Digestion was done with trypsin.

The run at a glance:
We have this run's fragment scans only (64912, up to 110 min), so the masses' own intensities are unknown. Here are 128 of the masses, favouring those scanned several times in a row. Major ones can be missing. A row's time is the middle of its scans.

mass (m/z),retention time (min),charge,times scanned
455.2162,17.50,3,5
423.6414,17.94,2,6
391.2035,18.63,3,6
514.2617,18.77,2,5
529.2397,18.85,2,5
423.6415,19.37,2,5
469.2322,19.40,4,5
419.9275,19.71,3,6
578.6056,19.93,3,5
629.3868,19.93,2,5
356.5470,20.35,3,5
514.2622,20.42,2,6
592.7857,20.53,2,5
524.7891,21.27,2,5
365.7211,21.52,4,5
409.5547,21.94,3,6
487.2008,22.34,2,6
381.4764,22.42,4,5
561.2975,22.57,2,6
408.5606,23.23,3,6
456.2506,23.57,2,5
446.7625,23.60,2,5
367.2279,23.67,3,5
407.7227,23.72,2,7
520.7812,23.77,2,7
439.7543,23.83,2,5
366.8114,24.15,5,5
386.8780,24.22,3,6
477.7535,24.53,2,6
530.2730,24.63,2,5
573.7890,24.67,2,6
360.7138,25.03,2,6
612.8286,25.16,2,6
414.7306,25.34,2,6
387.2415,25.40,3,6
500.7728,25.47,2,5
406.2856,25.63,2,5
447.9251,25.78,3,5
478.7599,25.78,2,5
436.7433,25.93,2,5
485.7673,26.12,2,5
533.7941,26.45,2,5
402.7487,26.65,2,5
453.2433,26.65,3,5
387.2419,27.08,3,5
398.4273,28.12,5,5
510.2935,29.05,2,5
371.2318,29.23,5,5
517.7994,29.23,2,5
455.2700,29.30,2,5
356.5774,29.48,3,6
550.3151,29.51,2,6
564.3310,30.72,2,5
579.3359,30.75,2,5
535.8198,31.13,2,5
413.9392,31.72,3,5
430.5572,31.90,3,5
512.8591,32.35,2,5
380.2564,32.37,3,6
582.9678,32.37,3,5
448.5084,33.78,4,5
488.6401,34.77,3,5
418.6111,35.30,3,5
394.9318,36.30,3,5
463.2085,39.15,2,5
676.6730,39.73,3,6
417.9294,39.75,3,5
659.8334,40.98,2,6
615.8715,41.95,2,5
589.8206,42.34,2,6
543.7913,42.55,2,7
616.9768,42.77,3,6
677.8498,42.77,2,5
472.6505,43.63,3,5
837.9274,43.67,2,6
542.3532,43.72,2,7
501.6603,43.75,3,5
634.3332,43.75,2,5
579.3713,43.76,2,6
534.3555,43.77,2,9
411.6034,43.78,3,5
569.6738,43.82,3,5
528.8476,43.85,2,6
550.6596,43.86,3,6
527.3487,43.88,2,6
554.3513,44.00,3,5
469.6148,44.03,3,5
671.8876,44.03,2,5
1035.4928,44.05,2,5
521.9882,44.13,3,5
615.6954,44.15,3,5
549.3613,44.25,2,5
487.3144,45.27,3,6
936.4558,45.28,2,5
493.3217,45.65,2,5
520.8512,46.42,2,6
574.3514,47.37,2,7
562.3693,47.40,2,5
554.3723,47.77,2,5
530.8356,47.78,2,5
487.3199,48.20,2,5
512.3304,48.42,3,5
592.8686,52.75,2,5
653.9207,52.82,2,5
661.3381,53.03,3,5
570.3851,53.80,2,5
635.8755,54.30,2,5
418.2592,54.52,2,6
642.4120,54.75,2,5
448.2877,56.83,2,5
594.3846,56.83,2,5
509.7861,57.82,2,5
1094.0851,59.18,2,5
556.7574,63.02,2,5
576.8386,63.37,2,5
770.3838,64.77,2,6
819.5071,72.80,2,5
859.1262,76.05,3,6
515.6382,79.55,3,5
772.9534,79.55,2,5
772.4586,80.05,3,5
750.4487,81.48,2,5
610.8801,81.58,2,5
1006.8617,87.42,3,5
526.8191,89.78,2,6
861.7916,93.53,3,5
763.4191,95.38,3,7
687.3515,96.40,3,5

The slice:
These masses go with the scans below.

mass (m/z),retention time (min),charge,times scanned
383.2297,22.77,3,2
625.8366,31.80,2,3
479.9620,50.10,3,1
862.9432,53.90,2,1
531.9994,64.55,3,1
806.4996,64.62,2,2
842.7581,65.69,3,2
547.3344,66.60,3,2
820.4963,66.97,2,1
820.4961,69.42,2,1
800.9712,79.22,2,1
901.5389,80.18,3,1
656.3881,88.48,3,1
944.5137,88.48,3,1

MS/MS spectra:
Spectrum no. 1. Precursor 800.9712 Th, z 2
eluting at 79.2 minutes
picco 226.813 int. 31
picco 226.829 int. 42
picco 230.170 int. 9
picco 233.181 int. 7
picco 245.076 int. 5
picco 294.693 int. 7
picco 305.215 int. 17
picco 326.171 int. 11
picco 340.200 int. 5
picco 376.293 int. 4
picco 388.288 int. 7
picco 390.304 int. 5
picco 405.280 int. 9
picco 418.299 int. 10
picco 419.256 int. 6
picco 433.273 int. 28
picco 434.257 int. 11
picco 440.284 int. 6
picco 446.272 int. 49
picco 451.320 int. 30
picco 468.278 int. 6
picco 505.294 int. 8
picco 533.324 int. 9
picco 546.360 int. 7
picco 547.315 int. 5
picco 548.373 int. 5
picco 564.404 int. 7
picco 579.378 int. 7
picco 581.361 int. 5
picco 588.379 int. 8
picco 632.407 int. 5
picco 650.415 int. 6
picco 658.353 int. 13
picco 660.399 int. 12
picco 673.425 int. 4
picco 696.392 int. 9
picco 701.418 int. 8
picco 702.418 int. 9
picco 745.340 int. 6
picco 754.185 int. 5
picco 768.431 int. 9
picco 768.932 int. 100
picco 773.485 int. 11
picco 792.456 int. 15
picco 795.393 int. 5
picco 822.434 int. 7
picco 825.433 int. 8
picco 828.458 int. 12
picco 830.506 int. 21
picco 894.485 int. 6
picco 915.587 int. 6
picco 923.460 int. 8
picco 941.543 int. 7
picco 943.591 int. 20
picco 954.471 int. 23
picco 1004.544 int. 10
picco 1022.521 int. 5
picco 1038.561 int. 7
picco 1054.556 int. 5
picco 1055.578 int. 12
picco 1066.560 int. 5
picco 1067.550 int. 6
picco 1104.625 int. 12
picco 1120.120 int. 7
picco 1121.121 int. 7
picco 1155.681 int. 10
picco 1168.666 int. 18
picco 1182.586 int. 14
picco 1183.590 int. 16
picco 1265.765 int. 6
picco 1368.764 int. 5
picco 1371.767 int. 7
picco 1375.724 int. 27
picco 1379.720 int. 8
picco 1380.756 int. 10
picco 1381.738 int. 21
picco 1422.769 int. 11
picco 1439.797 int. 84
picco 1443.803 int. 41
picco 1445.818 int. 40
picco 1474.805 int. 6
Peak identities: y4 at 446.27; y6 at 658.35; y8 at 828.46; y9 at 941.54; y10 at 1055.58; y11 at 1168.67; b1 at 433.27; b2 at 546.36; b3 at 660.40; b4 at 773.49; b5 at 830.51; b6 at 943.59; y10-NH3 at 1038.56; a1 at 405.28; a3 at 632.41; parent-NH3++ at 792.46; int LPD at 326.17; whole tag at 305.22
Sequence: (tmtpro)-QLNLGLPDLASR
P(correct): 0.99
Likely interfering peptide: (tmtpro)-YIDEEVEIPLDEAQK(tmtpro) (3+), giving y1 at 451.32; y2 at 579.38; b2 at 581.36; y3 at 650.42; b3 at 696.39; b4 at 825.43; y5 at 894.49; b5 at 954.47; y7 at 1104.63; b7 at 1182.59; y10 at 1445.82

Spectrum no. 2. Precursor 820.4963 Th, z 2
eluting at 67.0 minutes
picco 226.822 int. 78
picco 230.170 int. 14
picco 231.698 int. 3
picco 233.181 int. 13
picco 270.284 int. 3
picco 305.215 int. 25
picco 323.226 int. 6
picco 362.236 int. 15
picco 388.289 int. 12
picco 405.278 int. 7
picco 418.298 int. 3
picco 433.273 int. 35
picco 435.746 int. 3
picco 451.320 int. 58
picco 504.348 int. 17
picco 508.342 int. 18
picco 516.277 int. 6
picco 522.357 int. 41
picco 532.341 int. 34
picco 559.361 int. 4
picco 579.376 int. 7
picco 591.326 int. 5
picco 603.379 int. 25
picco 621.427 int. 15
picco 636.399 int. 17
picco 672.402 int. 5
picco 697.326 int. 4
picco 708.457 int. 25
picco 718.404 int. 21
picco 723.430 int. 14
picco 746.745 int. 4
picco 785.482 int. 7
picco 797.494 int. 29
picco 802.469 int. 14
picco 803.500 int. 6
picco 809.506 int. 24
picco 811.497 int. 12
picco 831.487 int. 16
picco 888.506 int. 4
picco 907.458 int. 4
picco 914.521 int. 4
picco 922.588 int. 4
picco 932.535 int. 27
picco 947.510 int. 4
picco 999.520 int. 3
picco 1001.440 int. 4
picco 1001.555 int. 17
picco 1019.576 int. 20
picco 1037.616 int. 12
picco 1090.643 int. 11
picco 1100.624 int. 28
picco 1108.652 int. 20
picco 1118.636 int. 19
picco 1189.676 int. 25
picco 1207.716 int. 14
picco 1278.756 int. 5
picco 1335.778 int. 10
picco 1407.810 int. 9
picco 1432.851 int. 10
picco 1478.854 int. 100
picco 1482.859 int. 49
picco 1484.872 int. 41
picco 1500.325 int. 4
Peak identities: y1 at 451.32; y2 at 522.36; y3 at 621.43; y4 at 708.46; y5 at 809.51; y6 at 922.59; y7 at 1037.62; y8 at 1108.65; y9 at 1207.72; y10 at 1278.76; b1 at 362.24; b2 at 433.27; b3 at 532.34; b4 at 603.38; b5 at 718.40; b6 at 831.49; b7 at 932.54; b8 at 1019.58; b9 at 1118.64; b10 at 1189.68; y8-H2O at 1090.64; b7-H2O at 914.52; b8-H2O at 1001.56; b9-H2O at 1100.62; a2 at 405.28; a3 at 504.35; a6 at 803.50; parent-H2O++ at 811.50; whole tag at 305.22
Sequence: (tmtpro)-GAVAS(fo)LTSVAK(tmtpro)
P(correct): 0.90

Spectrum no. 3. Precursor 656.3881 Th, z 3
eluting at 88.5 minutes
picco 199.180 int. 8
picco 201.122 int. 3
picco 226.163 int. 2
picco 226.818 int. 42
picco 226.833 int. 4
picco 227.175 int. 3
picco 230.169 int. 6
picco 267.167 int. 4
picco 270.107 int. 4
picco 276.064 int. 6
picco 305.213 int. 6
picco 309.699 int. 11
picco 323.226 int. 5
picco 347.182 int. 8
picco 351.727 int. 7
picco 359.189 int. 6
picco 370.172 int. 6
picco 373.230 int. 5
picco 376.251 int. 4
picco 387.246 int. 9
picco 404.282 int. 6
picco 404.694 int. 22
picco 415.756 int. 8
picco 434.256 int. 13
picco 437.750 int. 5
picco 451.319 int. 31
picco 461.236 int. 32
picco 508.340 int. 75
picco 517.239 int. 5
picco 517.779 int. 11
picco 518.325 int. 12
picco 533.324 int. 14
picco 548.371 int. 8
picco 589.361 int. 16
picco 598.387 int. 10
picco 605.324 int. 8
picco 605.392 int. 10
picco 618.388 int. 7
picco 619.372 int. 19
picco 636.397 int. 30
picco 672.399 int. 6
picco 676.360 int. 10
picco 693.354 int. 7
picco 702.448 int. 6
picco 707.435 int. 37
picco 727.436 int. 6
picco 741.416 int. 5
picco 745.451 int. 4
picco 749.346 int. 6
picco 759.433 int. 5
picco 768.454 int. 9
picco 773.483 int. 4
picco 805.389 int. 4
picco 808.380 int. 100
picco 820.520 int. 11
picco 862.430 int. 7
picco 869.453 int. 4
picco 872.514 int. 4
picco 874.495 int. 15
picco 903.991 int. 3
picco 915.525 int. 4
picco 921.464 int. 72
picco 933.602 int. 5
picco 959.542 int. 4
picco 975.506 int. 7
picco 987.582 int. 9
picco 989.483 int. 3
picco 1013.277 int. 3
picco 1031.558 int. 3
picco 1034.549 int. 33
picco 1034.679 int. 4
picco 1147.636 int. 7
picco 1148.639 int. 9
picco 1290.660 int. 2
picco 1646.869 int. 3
Peak identities: y1 at 451.32; y1++ at 226.16; y2 at 508.34; y3 at 636.40; y4 at 707.44; y5 at 820.52; y6 at 933.60; b1 at 434.26; b2 at 533.32; b3 at 693.35; b4 at 808.38; b5 at 921.46; b6 at 1034.55; b7 at 1147.64; y3-H2O at 618.39; y3-NH3 at 619.37; int LL-CO at 199.18; int LL at 227.18; int C(cam)D at 276.06; whole tag at 305.21; b7 M+1 at 1148.64
Sequence: (tmtpro)-EVC(cam)DLLLLAQGK(tmtpro)
P(correct): 0.99

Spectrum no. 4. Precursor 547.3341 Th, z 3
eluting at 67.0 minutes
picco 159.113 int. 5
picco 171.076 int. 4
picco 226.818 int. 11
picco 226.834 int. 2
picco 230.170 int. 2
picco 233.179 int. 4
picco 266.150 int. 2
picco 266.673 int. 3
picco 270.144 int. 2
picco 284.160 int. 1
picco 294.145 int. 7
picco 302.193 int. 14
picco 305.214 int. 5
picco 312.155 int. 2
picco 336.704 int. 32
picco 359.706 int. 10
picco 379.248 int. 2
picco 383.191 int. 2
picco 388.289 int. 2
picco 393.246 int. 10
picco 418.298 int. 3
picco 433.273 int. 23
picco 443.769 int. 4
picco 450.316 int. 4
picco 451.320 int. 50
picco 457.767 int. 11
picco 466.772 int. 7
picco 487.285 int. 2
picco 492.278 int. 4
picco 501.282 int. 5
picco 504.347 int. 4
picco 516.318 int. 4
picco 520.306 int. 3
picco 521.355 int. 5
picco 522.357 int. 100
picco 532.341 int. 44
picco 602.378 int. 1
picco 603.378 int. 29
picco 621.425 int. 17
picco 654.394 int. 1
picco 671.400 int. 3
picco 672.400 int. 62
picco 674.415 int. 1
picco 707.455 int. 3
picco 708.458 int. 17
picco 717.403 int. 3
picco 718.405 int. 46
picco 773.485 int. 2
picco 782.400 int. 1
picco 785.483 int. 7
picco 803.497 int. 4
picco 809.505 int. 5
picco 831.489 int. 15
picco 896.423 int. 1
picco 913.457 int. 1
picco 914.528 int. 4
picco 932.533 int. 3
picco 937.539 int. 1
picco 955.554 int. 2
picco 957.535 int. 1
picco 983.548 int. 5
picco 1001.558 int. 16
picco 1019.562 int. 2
The same neutral mass as scan 2, in a different charge state and at about the same time. Shared peaks include that scan's b6, b7, b8, y1, y2, y3, y4 and y5.
Peak identities: y1 at 451.32; y2 at 522.36; y3 at 621.43; y4 at 708.46; y5 at 809.51; b2 at 433.27; b3 at 532.34; b4 at 603.38; b5 at 718.41; b6 at 831.49; b7 at 932.53; b8 at 1019.56; b7-H2O at 914.53; b8-H2O at 1001.56; a3 at 504.35; a6 at 803.50; whole tag at 305.21
Sequence: (tmtpro)-GAVAS(fo)LTSVAK(tmtpro)
P(correct): 0.90

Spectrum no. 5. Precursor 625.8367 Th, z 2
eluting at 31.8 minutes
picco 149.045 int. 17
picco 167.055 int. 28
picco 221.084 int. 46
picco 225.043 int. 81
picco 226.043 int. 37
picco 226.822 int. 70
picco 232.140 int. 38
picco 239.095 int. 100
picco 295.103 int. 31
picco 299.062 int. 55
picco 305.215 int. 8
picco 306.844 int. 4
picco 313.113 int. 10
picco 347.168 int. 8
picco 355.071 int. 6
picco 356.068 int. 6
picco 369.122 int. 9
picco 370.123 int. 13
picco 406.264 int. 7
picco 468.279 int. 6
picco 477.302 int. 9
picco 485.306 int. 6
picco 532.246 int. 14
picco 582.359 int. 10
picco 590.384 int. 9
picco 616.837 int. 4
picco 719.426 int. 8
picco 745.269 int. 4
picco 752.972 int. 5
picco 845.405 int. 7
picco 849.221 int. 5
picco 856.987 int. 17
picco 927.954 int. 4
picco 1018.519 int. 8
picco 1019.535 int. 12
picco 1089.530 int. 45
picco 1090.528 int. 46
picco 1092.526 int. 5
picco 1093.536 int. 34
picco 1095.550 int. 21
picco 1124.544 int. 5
Peak identities: y2 at 232.14; y3 at 347.17; y5 at 532.25; y8 at 845.41; b1 at 406.26; b2 at 477.30; b3 at 590.38; b4 at 719.43; b7 at 1019.54; parent-H2O++ at 616.84; whole tag at 305.22
Sequence: (tmtpro)-TAIEQGN(deam)GR
P(correct): 0.80

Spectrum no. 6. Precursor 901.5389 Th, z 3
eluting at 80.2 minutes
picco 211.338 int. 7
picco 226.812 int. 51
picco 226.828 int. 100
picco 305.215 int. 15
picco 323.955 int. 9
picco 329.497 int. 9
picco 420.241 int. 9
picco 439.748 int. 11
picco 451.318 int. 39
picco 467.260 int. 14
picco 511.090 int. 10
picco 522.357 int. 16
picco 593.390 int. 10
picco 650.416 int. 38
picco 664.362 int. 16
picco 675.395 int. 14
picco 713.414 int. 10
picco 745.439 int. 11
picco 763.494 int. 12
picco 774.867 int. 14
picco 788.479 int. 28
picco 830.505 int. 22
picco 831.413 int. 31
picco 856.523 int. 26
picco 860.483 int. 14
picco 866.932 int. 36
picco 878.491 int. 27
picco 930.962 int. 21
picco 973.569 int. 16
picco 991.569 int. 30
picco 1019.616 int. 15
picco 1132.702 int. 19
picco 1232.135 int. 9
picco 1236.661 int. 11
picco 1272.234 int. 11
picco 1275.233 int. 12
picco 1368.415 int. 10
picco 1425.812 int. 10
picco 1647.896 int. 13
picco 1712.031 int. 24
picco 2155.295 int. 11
Peak identities: y1 at 451.32; y6 at 1019.62; y7 at 1132.70; y12 at 1712.03; y12++ at 856.52; b4 at 664.36; b6 at 878.49; b7 at 991.57; b6-H2O at 860.48; b7-H2O at 973.57; int IPQQ at 467.26; whole tag at 305.22
Sequence: (tmtpro)-SGSQLTIPQQLILPDTVRK(tmtpro)
P(correct): 0.90

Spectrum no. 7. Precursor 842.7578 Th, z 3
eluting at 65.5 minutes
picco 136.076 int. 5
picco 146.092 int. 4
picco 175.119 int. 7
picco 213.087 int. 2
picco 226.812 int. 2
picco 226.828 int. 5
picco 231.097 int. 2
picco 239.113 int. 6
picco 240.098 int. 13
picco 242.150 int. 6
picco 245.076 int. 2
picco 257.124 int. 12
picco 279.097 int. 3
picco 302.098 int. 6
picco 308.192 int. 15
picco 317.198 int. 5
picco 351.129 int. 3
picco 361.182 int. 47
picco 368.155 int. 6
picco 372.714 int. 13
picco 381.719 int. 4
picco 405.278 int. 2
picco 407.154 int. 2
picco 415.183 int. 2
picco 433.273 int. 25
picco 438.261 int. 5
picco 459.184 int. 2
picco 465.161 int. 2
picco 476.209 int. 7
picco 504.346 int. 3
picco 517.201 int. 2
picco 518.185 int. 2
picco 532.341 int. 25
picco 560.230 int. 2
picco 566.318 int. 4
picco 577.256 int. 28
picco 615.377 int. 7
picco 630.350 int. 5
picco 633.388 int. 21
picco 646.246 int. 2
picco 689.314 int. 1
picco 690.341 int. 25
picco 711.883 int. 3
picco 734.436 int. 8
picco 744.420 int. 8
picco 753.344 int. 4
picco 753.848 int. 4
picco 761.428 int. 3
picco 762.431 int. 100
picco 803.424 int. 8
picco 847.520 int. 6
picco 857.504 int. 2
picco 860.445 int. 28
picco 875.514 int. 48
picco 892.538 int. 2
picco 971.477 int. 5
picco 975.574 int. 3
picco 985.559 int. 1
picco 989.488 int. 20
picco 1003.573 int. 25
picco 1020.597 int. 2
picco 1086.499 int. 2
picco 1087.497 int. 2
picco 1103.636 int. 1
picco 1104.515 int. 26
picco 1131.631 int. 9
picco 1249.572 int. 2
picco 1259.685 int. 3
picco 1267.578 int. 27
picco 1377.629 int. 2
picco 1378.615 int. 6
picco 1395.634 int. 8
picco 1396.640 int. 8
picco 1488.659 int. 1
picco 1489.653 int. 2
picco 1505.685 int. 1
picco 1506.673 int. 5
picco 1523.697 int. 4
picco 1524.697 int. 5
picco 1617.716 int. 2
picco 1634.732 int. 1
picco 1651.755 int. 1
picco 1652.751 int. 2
Peak identities: y1 at 175.12; y3 at 361.18; y4 at 476.21; y5 at 577.26; y6 at 690.34; y7 at 803.42; y8 at 860.45; y9 at 989.49; y10 at 1104.52; y11 at 1267.58; y12 at 1395.63; y13 at 1523.70; y14 at 1651.76; b1 at 433.27; b2 at 532.34; b3 at 633.39; b4 at 762.43; b5 at 875.51; b6 at 1003.57; b7 at 1131.63; b8 at 1259.69; y4-NH3 at 459.18; y5-NH3 at 560.23; y9-H2O at 971.48; y10-H2O at 1086.50; y10-NH3 at 1087.50; y11-H2O at 1249.57; y12-H2O at 1377.63; y12-NH3 at 1378.62; y12-H2O++ at 689.31; y13-H2O at 1505.69; y13-NH3 at 1506.67; y13-H2O++ at 753.34; y14-NH3 at 1634.73; b3-H2O at 615.38; b4-H2O at 744.42; b5-H2O at 857.50; b6-H2O at 985.56; a1 at 405.28; a2 at 504.35; a4 at 734.44; a5 at 847.52; a6 at 975.57; a7 at 1103.64; int TE-H2O at 213.09; int TE at 231.10; int IQ at 242.15; int DE at 245.08; int QQ at 257.12; int YD at 279.10; int DEG at 302.10; int QYD at 407.15; int DEGL at 415.18; int YDEG at 465.16; immonium Y at 136.08; y13-H2O++ M+1 at 753.85; y12 M+1 at 1396.64; y13 M+1 at 1524.70; y14 M+1 at 1652.75
Sequence: (tmtpro)-QVTEIQQQYDEGLITDGER
P(correct): 0.99

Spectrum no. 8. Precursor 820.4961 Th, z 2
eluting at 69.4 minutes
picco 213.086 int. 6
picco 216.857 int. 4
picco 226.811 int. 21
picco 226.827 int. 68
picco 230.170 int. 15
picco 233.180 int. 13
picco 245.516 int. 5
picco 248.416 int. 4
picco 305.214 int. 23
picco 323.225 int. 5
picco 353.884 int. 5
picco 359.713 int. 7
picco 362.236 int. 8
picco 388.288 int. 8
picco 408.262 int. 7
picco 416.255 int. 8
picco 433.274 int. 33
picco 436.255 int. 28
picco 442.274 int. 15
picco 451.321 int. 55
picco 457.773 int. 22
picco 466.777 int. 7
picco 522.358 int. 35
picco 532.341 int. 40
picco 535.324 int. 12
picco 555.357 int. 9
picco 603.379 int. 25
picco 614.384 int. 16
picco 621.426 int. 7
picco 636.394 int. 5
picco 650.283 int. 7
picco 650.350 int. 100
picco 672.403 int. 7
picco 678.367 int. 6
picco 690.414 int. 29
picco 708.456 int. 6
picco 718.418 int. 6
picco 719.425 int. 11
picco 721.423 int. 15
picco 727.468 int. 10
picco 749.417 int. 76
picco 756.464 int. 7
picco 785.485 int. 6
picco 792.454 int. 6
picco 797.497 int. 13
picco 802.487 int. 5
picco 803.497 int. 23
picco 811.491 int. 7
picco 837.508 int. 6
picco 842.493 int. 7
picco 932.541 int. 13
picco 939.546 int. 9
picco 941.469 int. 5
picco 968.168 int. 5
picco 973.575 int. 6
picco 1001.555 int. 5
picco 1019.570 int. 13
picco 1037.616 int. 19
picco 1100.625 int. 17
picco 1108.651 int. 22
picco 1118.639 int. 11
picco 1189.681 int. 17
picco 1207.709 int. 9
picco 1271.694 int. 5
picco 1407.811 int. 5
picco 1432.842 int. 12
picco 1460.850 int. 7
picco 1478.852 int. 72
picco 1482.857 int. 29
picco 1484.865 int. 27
Same precursor as scan 2, but 2 min later. A modification may sit on another residue here, which would move the fragments between the two sites. Shared peaks include scan 2's b9, b10, y1, y2, y3, y4, y7 and y8.
Peak identities: y1 at 451.32; y2 at 522.36; y3 at 621.43; y4 at 708.46; y5 at 837.51; y7 at 1037.62; y8 at 1108.65; b1 at 362.24; b2 at 433.27; b3 at 532.34; b4 at 603.38; b5 at 690.41; b6 at 803.50; b7 at 932.54; b8 at 1019.57; b9 at 1118.64; b10 at 1189.68; b5-H2O at 672.40; b6-H2O at 785.49; b8-H2O at 1001.56; b9-H2O at 1100.63; parent-H2O++ at 811.49; whole tag at 305.21
Sequence: (tmtpro)-GAVASLT(fo)SVAK(tmtpro)
P(correct): 0.90

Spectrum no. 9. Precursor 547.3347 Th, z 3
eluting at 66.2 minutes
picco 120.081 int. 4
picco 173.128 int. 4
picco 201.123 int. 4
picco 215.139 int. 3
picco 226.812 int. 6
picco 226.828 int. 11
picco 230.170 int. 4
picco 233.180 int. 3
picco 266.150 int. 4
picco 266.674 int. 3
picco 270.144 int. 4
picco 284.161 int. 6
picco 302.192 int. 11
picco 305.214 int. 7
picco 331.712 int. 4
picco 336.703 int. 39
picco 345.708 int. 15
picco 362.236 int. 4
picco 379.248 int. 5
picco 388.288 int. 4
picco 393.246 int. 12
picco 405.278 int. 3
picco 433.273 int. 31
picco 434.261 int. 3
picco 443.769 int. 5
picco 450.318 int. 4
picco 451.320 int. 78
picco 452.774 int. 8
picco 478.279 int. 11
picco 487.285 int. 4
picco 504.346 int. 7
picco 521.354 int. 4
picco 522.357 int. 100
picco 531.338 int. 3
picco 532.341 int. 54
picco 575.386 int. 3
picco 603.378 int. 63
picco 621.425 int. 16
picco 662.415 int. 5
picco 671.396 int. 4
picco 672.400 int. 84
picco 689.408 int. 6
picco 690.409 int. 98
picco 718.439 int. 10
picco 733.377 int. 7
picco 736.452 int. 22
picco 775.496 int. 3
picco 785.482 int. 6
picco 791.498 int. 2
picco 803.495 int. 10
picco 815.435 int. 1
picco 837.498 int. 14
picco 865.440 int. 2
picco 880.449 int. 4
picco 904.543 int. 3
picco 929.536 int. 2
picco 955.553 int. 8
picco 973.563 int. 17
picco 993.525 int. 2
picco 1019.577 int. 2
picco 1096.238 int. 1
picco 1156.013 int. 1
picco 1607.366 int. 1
Same precursor as scan 4. A modification may sit on another residue here, which would move the fragments between the two sites. Recurring here: that scan's b2, b3, b4, b8, y1, y2 and y3.
Peak identities: y1 at 451.32; y2 at 522.36; y3 at 621.43; y4 at 736.45; y5 at 837.50; b1 at 362.24; b2 at 433.27; b3 at 532.34; b4 at 603.38; b5 at 690.41; b6 at 803.50; b7 at 904.54; b8 at 1019.58; y4-H2O at 718.44; b5-H2O at 672.40; b6-H2O at 785.48; a2 at 405.28; a3 at 504.35; a4 at 575.39; a5 at 662.42; a6 at 775.50; int SL-CO at 173.13; int SL at 201.12; int LT at 215.14; whole tag at 305.21
Sequence: (tmtpro)-GAVASLTS(fo)VAK(tmtpro)
P(correct): 0.90

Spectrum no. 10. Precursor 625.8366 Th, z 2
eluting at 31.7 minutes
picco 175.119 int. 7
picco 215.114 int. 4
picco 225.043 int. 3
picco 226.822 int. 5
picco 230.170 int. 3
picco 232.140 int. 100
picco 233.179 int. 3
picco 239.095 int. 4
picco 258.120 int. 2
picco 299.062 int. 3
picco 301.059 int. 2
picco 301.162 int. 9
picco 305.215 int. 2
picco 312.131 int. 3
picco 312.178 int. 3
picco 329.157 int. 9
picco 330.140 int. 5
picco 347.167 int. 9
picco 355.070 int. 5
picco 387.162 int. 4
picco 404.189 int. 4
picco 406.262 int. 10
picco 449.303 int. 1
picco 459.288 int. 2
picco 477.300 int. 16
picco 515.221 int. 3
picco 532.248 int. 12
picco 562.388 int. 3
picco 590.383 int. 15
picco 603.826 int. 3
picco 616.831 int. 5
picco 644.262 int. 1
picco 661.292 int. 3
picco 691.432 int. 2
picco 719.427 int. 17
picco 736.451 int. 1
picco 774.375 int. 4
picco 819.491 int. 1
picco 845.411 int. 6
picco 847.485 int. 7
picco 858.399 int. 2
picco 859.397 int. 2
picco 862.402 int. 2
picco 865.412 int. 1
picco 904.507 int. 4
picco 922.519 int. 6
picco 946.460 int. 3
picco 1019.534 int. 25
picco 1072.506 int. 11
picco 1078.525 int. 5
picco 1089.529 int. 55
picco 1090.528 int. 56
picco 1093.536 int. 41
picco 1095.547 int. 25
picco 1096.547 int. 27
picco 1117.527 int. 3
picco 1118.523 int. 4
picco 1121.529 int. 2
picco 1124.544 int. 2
Peak identities: y1 at 175.12; y2 at 232.14; y3 at 347.17; y4 at 404.19; y5 at 532.25; y6 at 661.29; y7 at 774.38; y8 at 845.41; b1 at 406.26; b2 at 477.30; b3 at 590.38; b4 at 719.43; b5 at 847.49; b6 at 904.51; b7 at 1019.53; y2-NH3 at 215.11; y3-H2O at 329.16; y3-NH3 at 330.14; y4-NH3 at 387.16; y5-NH3 at 515.22; y6-NH3 at 644.26; b2-H2O at 459.29; a2 at 449.30; a3 at 562.39; a4 at 691.43; a5 at 819.49; parent-H2O++ at 616.83; whole tag at 305.22
Sequence: (tmtpro)-TAIEQGN(deam)GR
P(correct): 0.99

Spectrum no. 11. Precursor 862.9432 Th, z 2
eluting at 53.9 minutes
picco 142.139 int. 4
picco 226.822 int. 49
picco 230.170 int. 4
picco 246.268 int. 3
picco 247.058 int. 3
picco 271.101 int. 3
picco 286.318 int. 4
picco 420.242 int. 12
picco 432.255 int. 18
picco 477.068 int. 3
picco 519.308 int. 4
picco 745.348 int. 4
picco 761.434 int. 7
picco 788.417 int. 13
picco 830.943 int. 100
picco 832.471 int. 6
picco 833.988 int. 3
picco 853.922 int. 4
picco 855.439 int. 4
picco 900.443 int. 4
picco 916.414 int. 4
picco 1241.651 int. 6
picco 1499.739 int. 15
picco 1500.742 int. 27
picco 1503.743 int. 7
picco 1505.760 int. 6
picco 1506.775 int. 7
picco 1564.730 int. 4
Peak identities: y4 at 432.26; b1 at 420.24; b2 at 519.31; b4 at 761.43; b5 at 832.47; y12-CH4SO at 1241.65; parent-CH4SO++ at 830.94
Sequence: (tmtpro)-DVLEAM(ox)QADSGIR
P(correct): 0.90

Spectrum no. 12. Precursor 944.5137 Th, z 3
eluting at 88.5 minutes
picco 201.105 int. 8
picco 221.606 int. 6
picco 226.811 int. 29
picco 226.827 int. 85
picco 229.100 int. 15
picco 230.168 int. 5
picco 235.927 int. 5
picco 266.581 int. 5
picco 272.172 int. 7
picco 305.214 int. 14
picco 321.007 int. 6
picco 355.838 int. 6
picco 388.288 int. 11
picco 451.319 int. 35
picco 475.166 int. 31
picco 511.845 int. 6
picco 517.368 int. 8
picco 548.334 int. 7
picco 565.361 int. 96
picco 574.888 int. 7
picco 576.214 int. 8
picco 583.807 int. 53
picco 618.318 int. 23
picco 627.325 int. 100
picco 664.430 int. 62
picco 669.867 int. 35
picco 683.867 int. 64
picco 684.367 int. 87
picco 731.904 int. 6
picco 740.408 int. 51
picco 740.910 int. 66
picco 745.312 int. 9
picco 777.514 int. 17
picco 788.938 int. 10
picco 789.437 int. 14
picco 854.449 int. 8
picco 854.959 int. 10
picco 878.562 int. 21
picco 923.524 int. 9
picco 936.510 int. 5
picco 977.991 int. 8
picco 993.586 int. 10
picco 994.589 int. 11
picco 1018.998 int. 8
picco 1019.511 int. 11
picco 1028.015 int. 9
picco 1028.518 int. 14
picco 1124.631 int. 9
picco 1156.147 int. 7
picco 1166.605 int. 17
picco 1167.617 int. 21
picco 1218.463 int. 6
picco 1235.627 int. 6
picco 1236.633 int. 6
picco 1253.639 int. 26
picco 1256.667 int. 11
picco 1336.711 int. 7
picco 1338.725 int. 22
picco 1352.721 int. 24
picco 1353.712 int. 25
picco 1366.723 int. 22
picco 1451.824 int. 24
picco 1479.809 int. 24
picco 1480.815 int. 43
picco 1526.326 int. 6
Peak identities: y1 at 451.32; y2 at 565.36; y3 at 664.43; y4 at 777.51; y5 at 878.56; y6 at 993.59; y7 at 1124.63; y9 at 1352.72; b5 at 923.52; b8 at 1166.61; b8++ at 583.81; b9 at 1253.64; b9++ at 627.33; b10 at 1366.72; b10++ at 683.87; b11 at 1479.81; b11++ at 740.41; b12++ at 788.94; b13++ at 854.45; b16++ at 1028.02; y2-NH3 at 548.33; b9-H2O at 1235.63; b9-H2O++ at 618.32; b16-H2O++ at 1019.00; a10 at 1338.73; int PM-CO at 201.11; int PM at 229.10; int PMMD at 475.17; int PMMDT at 576.21; whole tag at 305.21; b10++ M+1 at 684.37; b11++ M+1 at 740.91; b12++ M+1 at 789.44; y6 M+1 at 994.59; b16++ M+1 at 1028.52; b8 M+1 at 1167.62; b9-H2O M+1 at 1236.63; y9 M+1 at 1353.71; b11 M+1 at 1480.82
Sequence: (tmtpro)-RFSVEGADSILPMMDTLVNK(tmtpro)
P(correct): 0.99

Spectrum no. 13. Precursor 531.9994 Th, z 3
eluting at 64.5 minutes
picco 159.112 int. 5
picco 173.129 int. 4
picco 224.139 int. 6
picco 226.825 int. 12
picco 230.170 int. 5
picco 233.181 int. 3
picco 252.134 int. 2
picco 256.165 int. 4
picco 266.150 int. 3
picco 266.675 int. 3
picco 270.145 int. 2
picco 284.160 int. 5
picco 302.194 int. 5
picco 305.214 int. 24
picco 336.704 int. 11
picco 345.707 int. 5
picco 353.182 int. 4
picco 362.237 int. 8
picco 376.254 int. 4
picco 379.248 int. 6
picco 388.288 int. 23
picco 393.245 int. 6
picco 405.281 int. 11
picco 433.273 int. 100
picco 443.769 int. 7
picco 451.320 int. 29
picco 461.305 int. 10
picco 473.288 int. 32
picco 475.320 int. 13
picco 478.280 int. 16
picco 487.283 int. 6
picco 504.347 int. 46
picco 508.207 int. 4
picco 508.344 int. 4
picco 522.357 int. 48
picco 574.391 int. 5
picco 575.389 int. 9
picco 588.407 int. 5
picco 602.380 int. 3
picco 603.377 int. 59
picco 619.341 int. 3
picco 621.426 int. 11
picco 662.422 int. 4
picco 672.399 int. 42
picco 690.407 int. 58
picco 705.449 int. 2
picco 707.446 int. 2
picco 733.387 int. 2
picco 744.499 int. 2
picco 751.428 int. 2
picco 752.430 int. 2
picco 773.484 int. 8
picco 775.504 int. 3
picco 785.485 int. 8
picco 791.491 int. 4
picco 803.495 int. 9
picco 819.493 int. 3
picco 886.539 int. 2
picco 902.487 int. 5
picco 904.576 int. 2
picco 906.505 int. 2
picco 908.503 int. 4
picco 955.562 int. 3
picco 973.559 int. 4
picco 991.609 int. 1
Against scan 8, the neutral mass is about 46.00 Da lighter. The peaks in common include that scan's b1, b2, b4, b5, b6, y1, y2 and y3. Shifted by that mass: scan 8's b7 to 886.54, b8 to 973.56, y5 to 791.49, y7 to 991.61.
Peak identities: y1 at 451.32; y2 at 522.36; y3 at 621.43; y5 at 791.49; y6 at 904.58; y7 at 991.61; b1 at 362.24; b2 at 433.27; b4 at 603.38; b5 at 690.41; b6 at 803.50; b7 at 886.54; b8 at 973.56; y5-H2O at 773.48; b5-H2O at 672.40; b6-H2O at 785.49; b8-H2O at 955.56; a2 at 405.28; a3 at 504.35; a6 at 775.50; int T(-h2o)SV-H2O at 252.13; int SLT(-h2o)-H2O at 266.15; int T(-h2o)SV at 270.15; int SLT(-h2o) at 284.16; whole tag at 305.21
Sequence: (tmtpro)-GAVASLT(-h2o)SVAK(tmtpro)
P(correct): 0.80
Alternatives: (tmtpro)-GAVASLTS(-h2o)VAK(tmtpro) 0.10
These differ only in where the modification sits.

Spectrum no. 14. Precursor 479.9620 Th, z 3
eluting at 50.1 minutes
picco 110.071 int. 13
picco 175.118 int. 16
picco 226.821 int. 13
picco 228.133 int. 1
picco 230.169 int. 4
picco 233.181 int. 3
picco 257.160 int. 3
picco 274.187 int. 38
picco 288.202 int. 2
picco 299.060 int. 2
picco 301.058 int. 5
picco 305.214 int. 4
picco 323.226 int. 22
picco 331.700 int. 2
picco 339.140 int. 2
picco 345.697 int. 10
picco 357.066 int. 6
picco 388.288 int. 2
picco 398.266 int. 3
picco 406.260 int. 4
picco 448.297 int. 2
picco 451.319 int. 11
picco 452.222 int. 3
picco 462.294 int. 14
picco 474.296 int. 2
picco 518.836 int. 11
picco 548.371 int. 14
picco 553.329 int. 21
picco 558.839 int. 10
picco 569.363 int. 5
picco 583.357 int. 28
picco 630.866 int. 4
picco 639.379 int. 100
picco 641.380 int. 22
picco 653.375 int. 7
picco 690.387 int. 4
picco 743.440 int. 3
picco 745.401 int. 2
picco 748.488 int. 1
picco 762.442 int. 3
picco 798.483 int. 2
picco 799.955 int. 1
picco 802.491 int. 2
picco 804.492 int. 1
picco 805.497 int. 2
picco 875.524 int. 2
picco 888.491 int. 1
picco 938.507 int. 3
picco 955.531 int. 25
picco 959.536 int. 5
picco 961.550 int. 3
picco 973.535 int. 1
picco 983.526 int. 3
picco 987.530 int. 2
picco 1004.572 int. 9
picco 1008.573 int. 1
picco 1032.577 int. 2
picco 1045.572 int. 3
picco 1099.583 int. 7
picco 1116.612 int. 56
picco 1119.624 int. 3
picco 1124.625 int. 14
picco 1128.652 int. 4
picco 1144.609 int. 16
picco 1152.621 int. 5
Peak identities: y1 at 451.32; y2 at 548.37; y4 at 748.49; b1 at 406.26; b2 at 553.33; b3 at 690.39; b3++ at 345.70; immonium H at 110.07; whole tag at 305.21
Sequence: (tmtpro)-TFHVTPK(tmtpro)
P(correct): 0.90

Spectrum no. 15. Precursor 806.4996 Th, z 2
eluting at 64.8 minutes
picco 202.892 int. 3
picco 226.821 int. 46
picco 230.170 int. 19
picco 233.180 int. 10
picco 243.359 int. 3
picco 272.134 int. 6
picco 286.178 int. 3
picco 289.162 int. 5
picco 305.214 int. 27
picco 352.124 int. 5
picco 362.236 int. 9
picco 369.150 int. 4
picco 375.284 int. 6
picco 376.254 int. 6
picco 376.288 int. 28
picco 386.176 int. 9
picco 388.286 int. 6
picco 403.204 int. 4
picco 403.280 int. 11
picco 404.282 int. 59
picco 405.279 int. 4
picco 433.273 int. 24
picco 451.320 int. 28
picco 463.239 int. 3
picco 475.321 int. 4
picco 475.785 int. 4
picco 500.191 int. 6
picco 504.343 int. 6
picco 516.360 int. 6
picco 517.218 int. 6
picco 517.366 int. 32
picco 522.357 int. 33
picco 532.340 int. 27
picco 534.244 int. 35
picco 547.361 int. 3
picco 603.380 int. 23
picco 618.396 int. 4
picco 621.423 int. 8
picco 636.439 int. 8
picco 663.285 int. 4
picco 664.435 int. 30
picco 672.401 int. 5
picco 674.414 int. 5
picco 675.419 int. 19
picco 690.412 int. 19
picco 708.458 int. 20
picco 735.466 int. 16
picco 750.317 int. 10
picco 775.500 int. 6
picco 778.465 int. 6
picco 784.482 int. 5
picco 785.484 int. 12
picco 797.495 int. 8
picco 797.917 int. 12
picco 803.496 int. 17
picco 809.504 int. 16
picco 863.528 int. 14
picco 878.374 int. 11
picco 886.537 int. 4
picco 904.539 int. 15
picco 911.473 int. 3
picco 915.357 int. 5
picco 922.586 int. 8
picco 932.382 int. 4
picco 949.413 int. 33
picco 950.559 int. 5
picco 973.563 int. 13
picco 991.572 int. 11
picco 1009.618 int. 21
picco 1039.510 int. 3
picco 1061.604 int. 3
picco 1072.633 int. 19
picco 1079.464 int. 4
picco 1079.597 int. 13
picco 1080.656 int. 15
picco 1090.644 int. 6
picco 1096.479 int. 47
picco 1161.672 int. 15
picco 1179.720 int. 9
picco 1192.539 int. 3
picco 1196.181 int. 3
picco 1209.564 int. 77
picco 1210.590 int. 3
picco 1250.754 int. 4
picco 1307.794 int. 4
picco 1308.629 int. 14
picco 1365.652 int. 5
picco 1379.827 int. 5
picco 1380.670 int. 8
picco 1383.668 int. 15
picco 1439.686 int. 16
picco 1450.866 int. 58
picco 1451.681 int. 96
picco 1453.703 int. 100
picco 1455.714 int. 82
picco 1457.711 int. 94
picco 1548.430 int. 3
Relative to scan 8, the neutral mass is about 27.99 Da lighter. The peaks in common include scan 8's b3, b4, b5, b6, y1, y2, y3 and y4. Shifted by that mass: scan 8's b7 to 904.54, b8 to 991.57, b9 to 1090.64, b10 to 1161.67, y5 to 809.50.
Peak identities: y1 at 451.32; y2 at 522.36; y3 at 621.42; y4 at 708.46; y5 at 809.50; y6 at 922.59; y7 at 1009.62; y8 at 1080.66; y9 at 1179.72; y10 at 1250.75; b1 at 362.24; b2 at 433.27; b3 at 532.34; b4 at 603.38; b5 at 690.41; b6 at 803.50; b7 at 904.54; b8 at 991.57; b9 at 1090.64; b10 at 1161.67; b5-H2O at 672.40; b6-H2O at 785.48; b7-H2O at 886.54; b8-H2O at 973.56; b9-H2O at 1072.63; a2 at 405.28; a3 at 504.34; a6 at 775.50; parent-H2O++ at 797.50; whole tag at 305.21
Sequence: (tmtpro)-GAVASLTSVAK(tmtpro)
P(correct): 0.99
Likely interfering peptide: (tmtpro)-VLFAQSEMNNR (2+), giving y2 at 289.16; y3 at 403.20; b2 at 517.37; y4 at 534.24; y5 at 663.29; b3 at 664.44; b4 at 735.47; y6 at 750.32; b5 at 863.53; y7 at 878.37; y8 at 949.41; b6 at 950.56; b7 at 1079.60; y9 at 1096.48; y10 at 1209.56

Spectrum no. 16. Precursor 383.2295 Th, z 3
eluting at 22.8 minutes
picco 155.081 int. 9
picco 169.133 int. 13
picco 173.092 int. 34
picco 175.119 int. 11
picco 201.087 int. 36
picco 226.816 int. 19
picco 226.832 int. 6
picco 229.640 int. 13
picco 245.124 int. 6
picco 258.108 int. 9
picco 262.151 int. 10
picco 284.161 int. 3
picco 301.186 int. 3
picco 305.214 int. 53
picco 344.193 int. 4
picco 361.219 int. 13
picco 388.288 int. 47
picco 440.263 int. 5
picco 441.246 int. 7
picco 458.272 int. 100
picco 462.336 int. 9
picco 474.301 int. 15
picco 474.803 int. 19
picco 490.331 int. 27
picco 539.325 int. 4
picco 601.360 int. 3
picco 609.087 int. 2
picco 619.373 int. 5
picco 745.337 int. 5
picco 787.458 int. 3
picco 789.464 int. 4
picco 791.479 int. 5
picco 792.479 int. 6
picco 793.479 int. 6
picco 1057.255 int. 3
Peak identities: y1 at 175.12; y2 at 262.15; y3 at 361.22; y4 at 458.27; y4++ at 229.64; y6++ at 474.30; b2 at 201.09; b3 at 258.11; b5 at 787.46; y2-NH3 at 245.12; y3-NH3 at 344.19; y4-H2O at 440.26; y4-NH3 at 441.25; a2 at 173.09; int PVS at 284.16; int GK(tmtpro)-CO at 462.34; int GK(tmtpro) at 490.33; int EGK(tmtpro)-H2O at 601.36; int EGK(tmtpro) at 619.37; whole tag at 305.21
Sequence: AEGK(tmtpro)PVSR
P(correct): 0.99

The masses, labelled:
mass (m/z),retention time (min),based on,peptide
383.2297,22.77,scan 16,AEGK(tmtpro)PVSR
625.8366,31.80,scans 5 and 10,(tmtpro)-TAIEQGN(deam)GR
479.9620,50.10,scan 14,(tmtpro)-TFHVTPK(tmtpro)
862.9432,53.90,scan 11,(tmtpro)-DVLEAM(ox)QADSGIR
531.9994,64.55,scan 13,(tmtpro)-GAVASLT(-h2o)SVAK(tmtpro) (site uncertain)
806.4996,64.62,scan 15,(tmtpro)-GAVASLTSVAK(tmtpro)
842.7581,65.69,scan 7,(tmtpro)-QVTEIQQQYDEGLITDGER
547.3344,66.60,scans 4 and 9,(tmtpro)-GAVASLTS(fo)VAK(tmtpro)
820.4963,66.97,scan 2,(tmtpro)-GAVAS(fo)LTSVAK(tmtpro)
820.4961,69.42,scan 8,(tmtpro)-GAVASLT(fo)SVAK(tmtpro)
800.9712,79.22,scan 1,(tmtpro)-QLNLGLPDLASR
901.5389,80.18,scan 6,(tmtpro)-SGSQLTIPQQLILPDTVRK(tmtpro)
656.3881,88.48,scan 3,(tmtpro)-EVC(cam)DLLLLAQGK(tmtpro)
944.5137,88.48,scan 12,(tmtpro)-RFSVEGADSILPMMDTLVNK(tmtpro)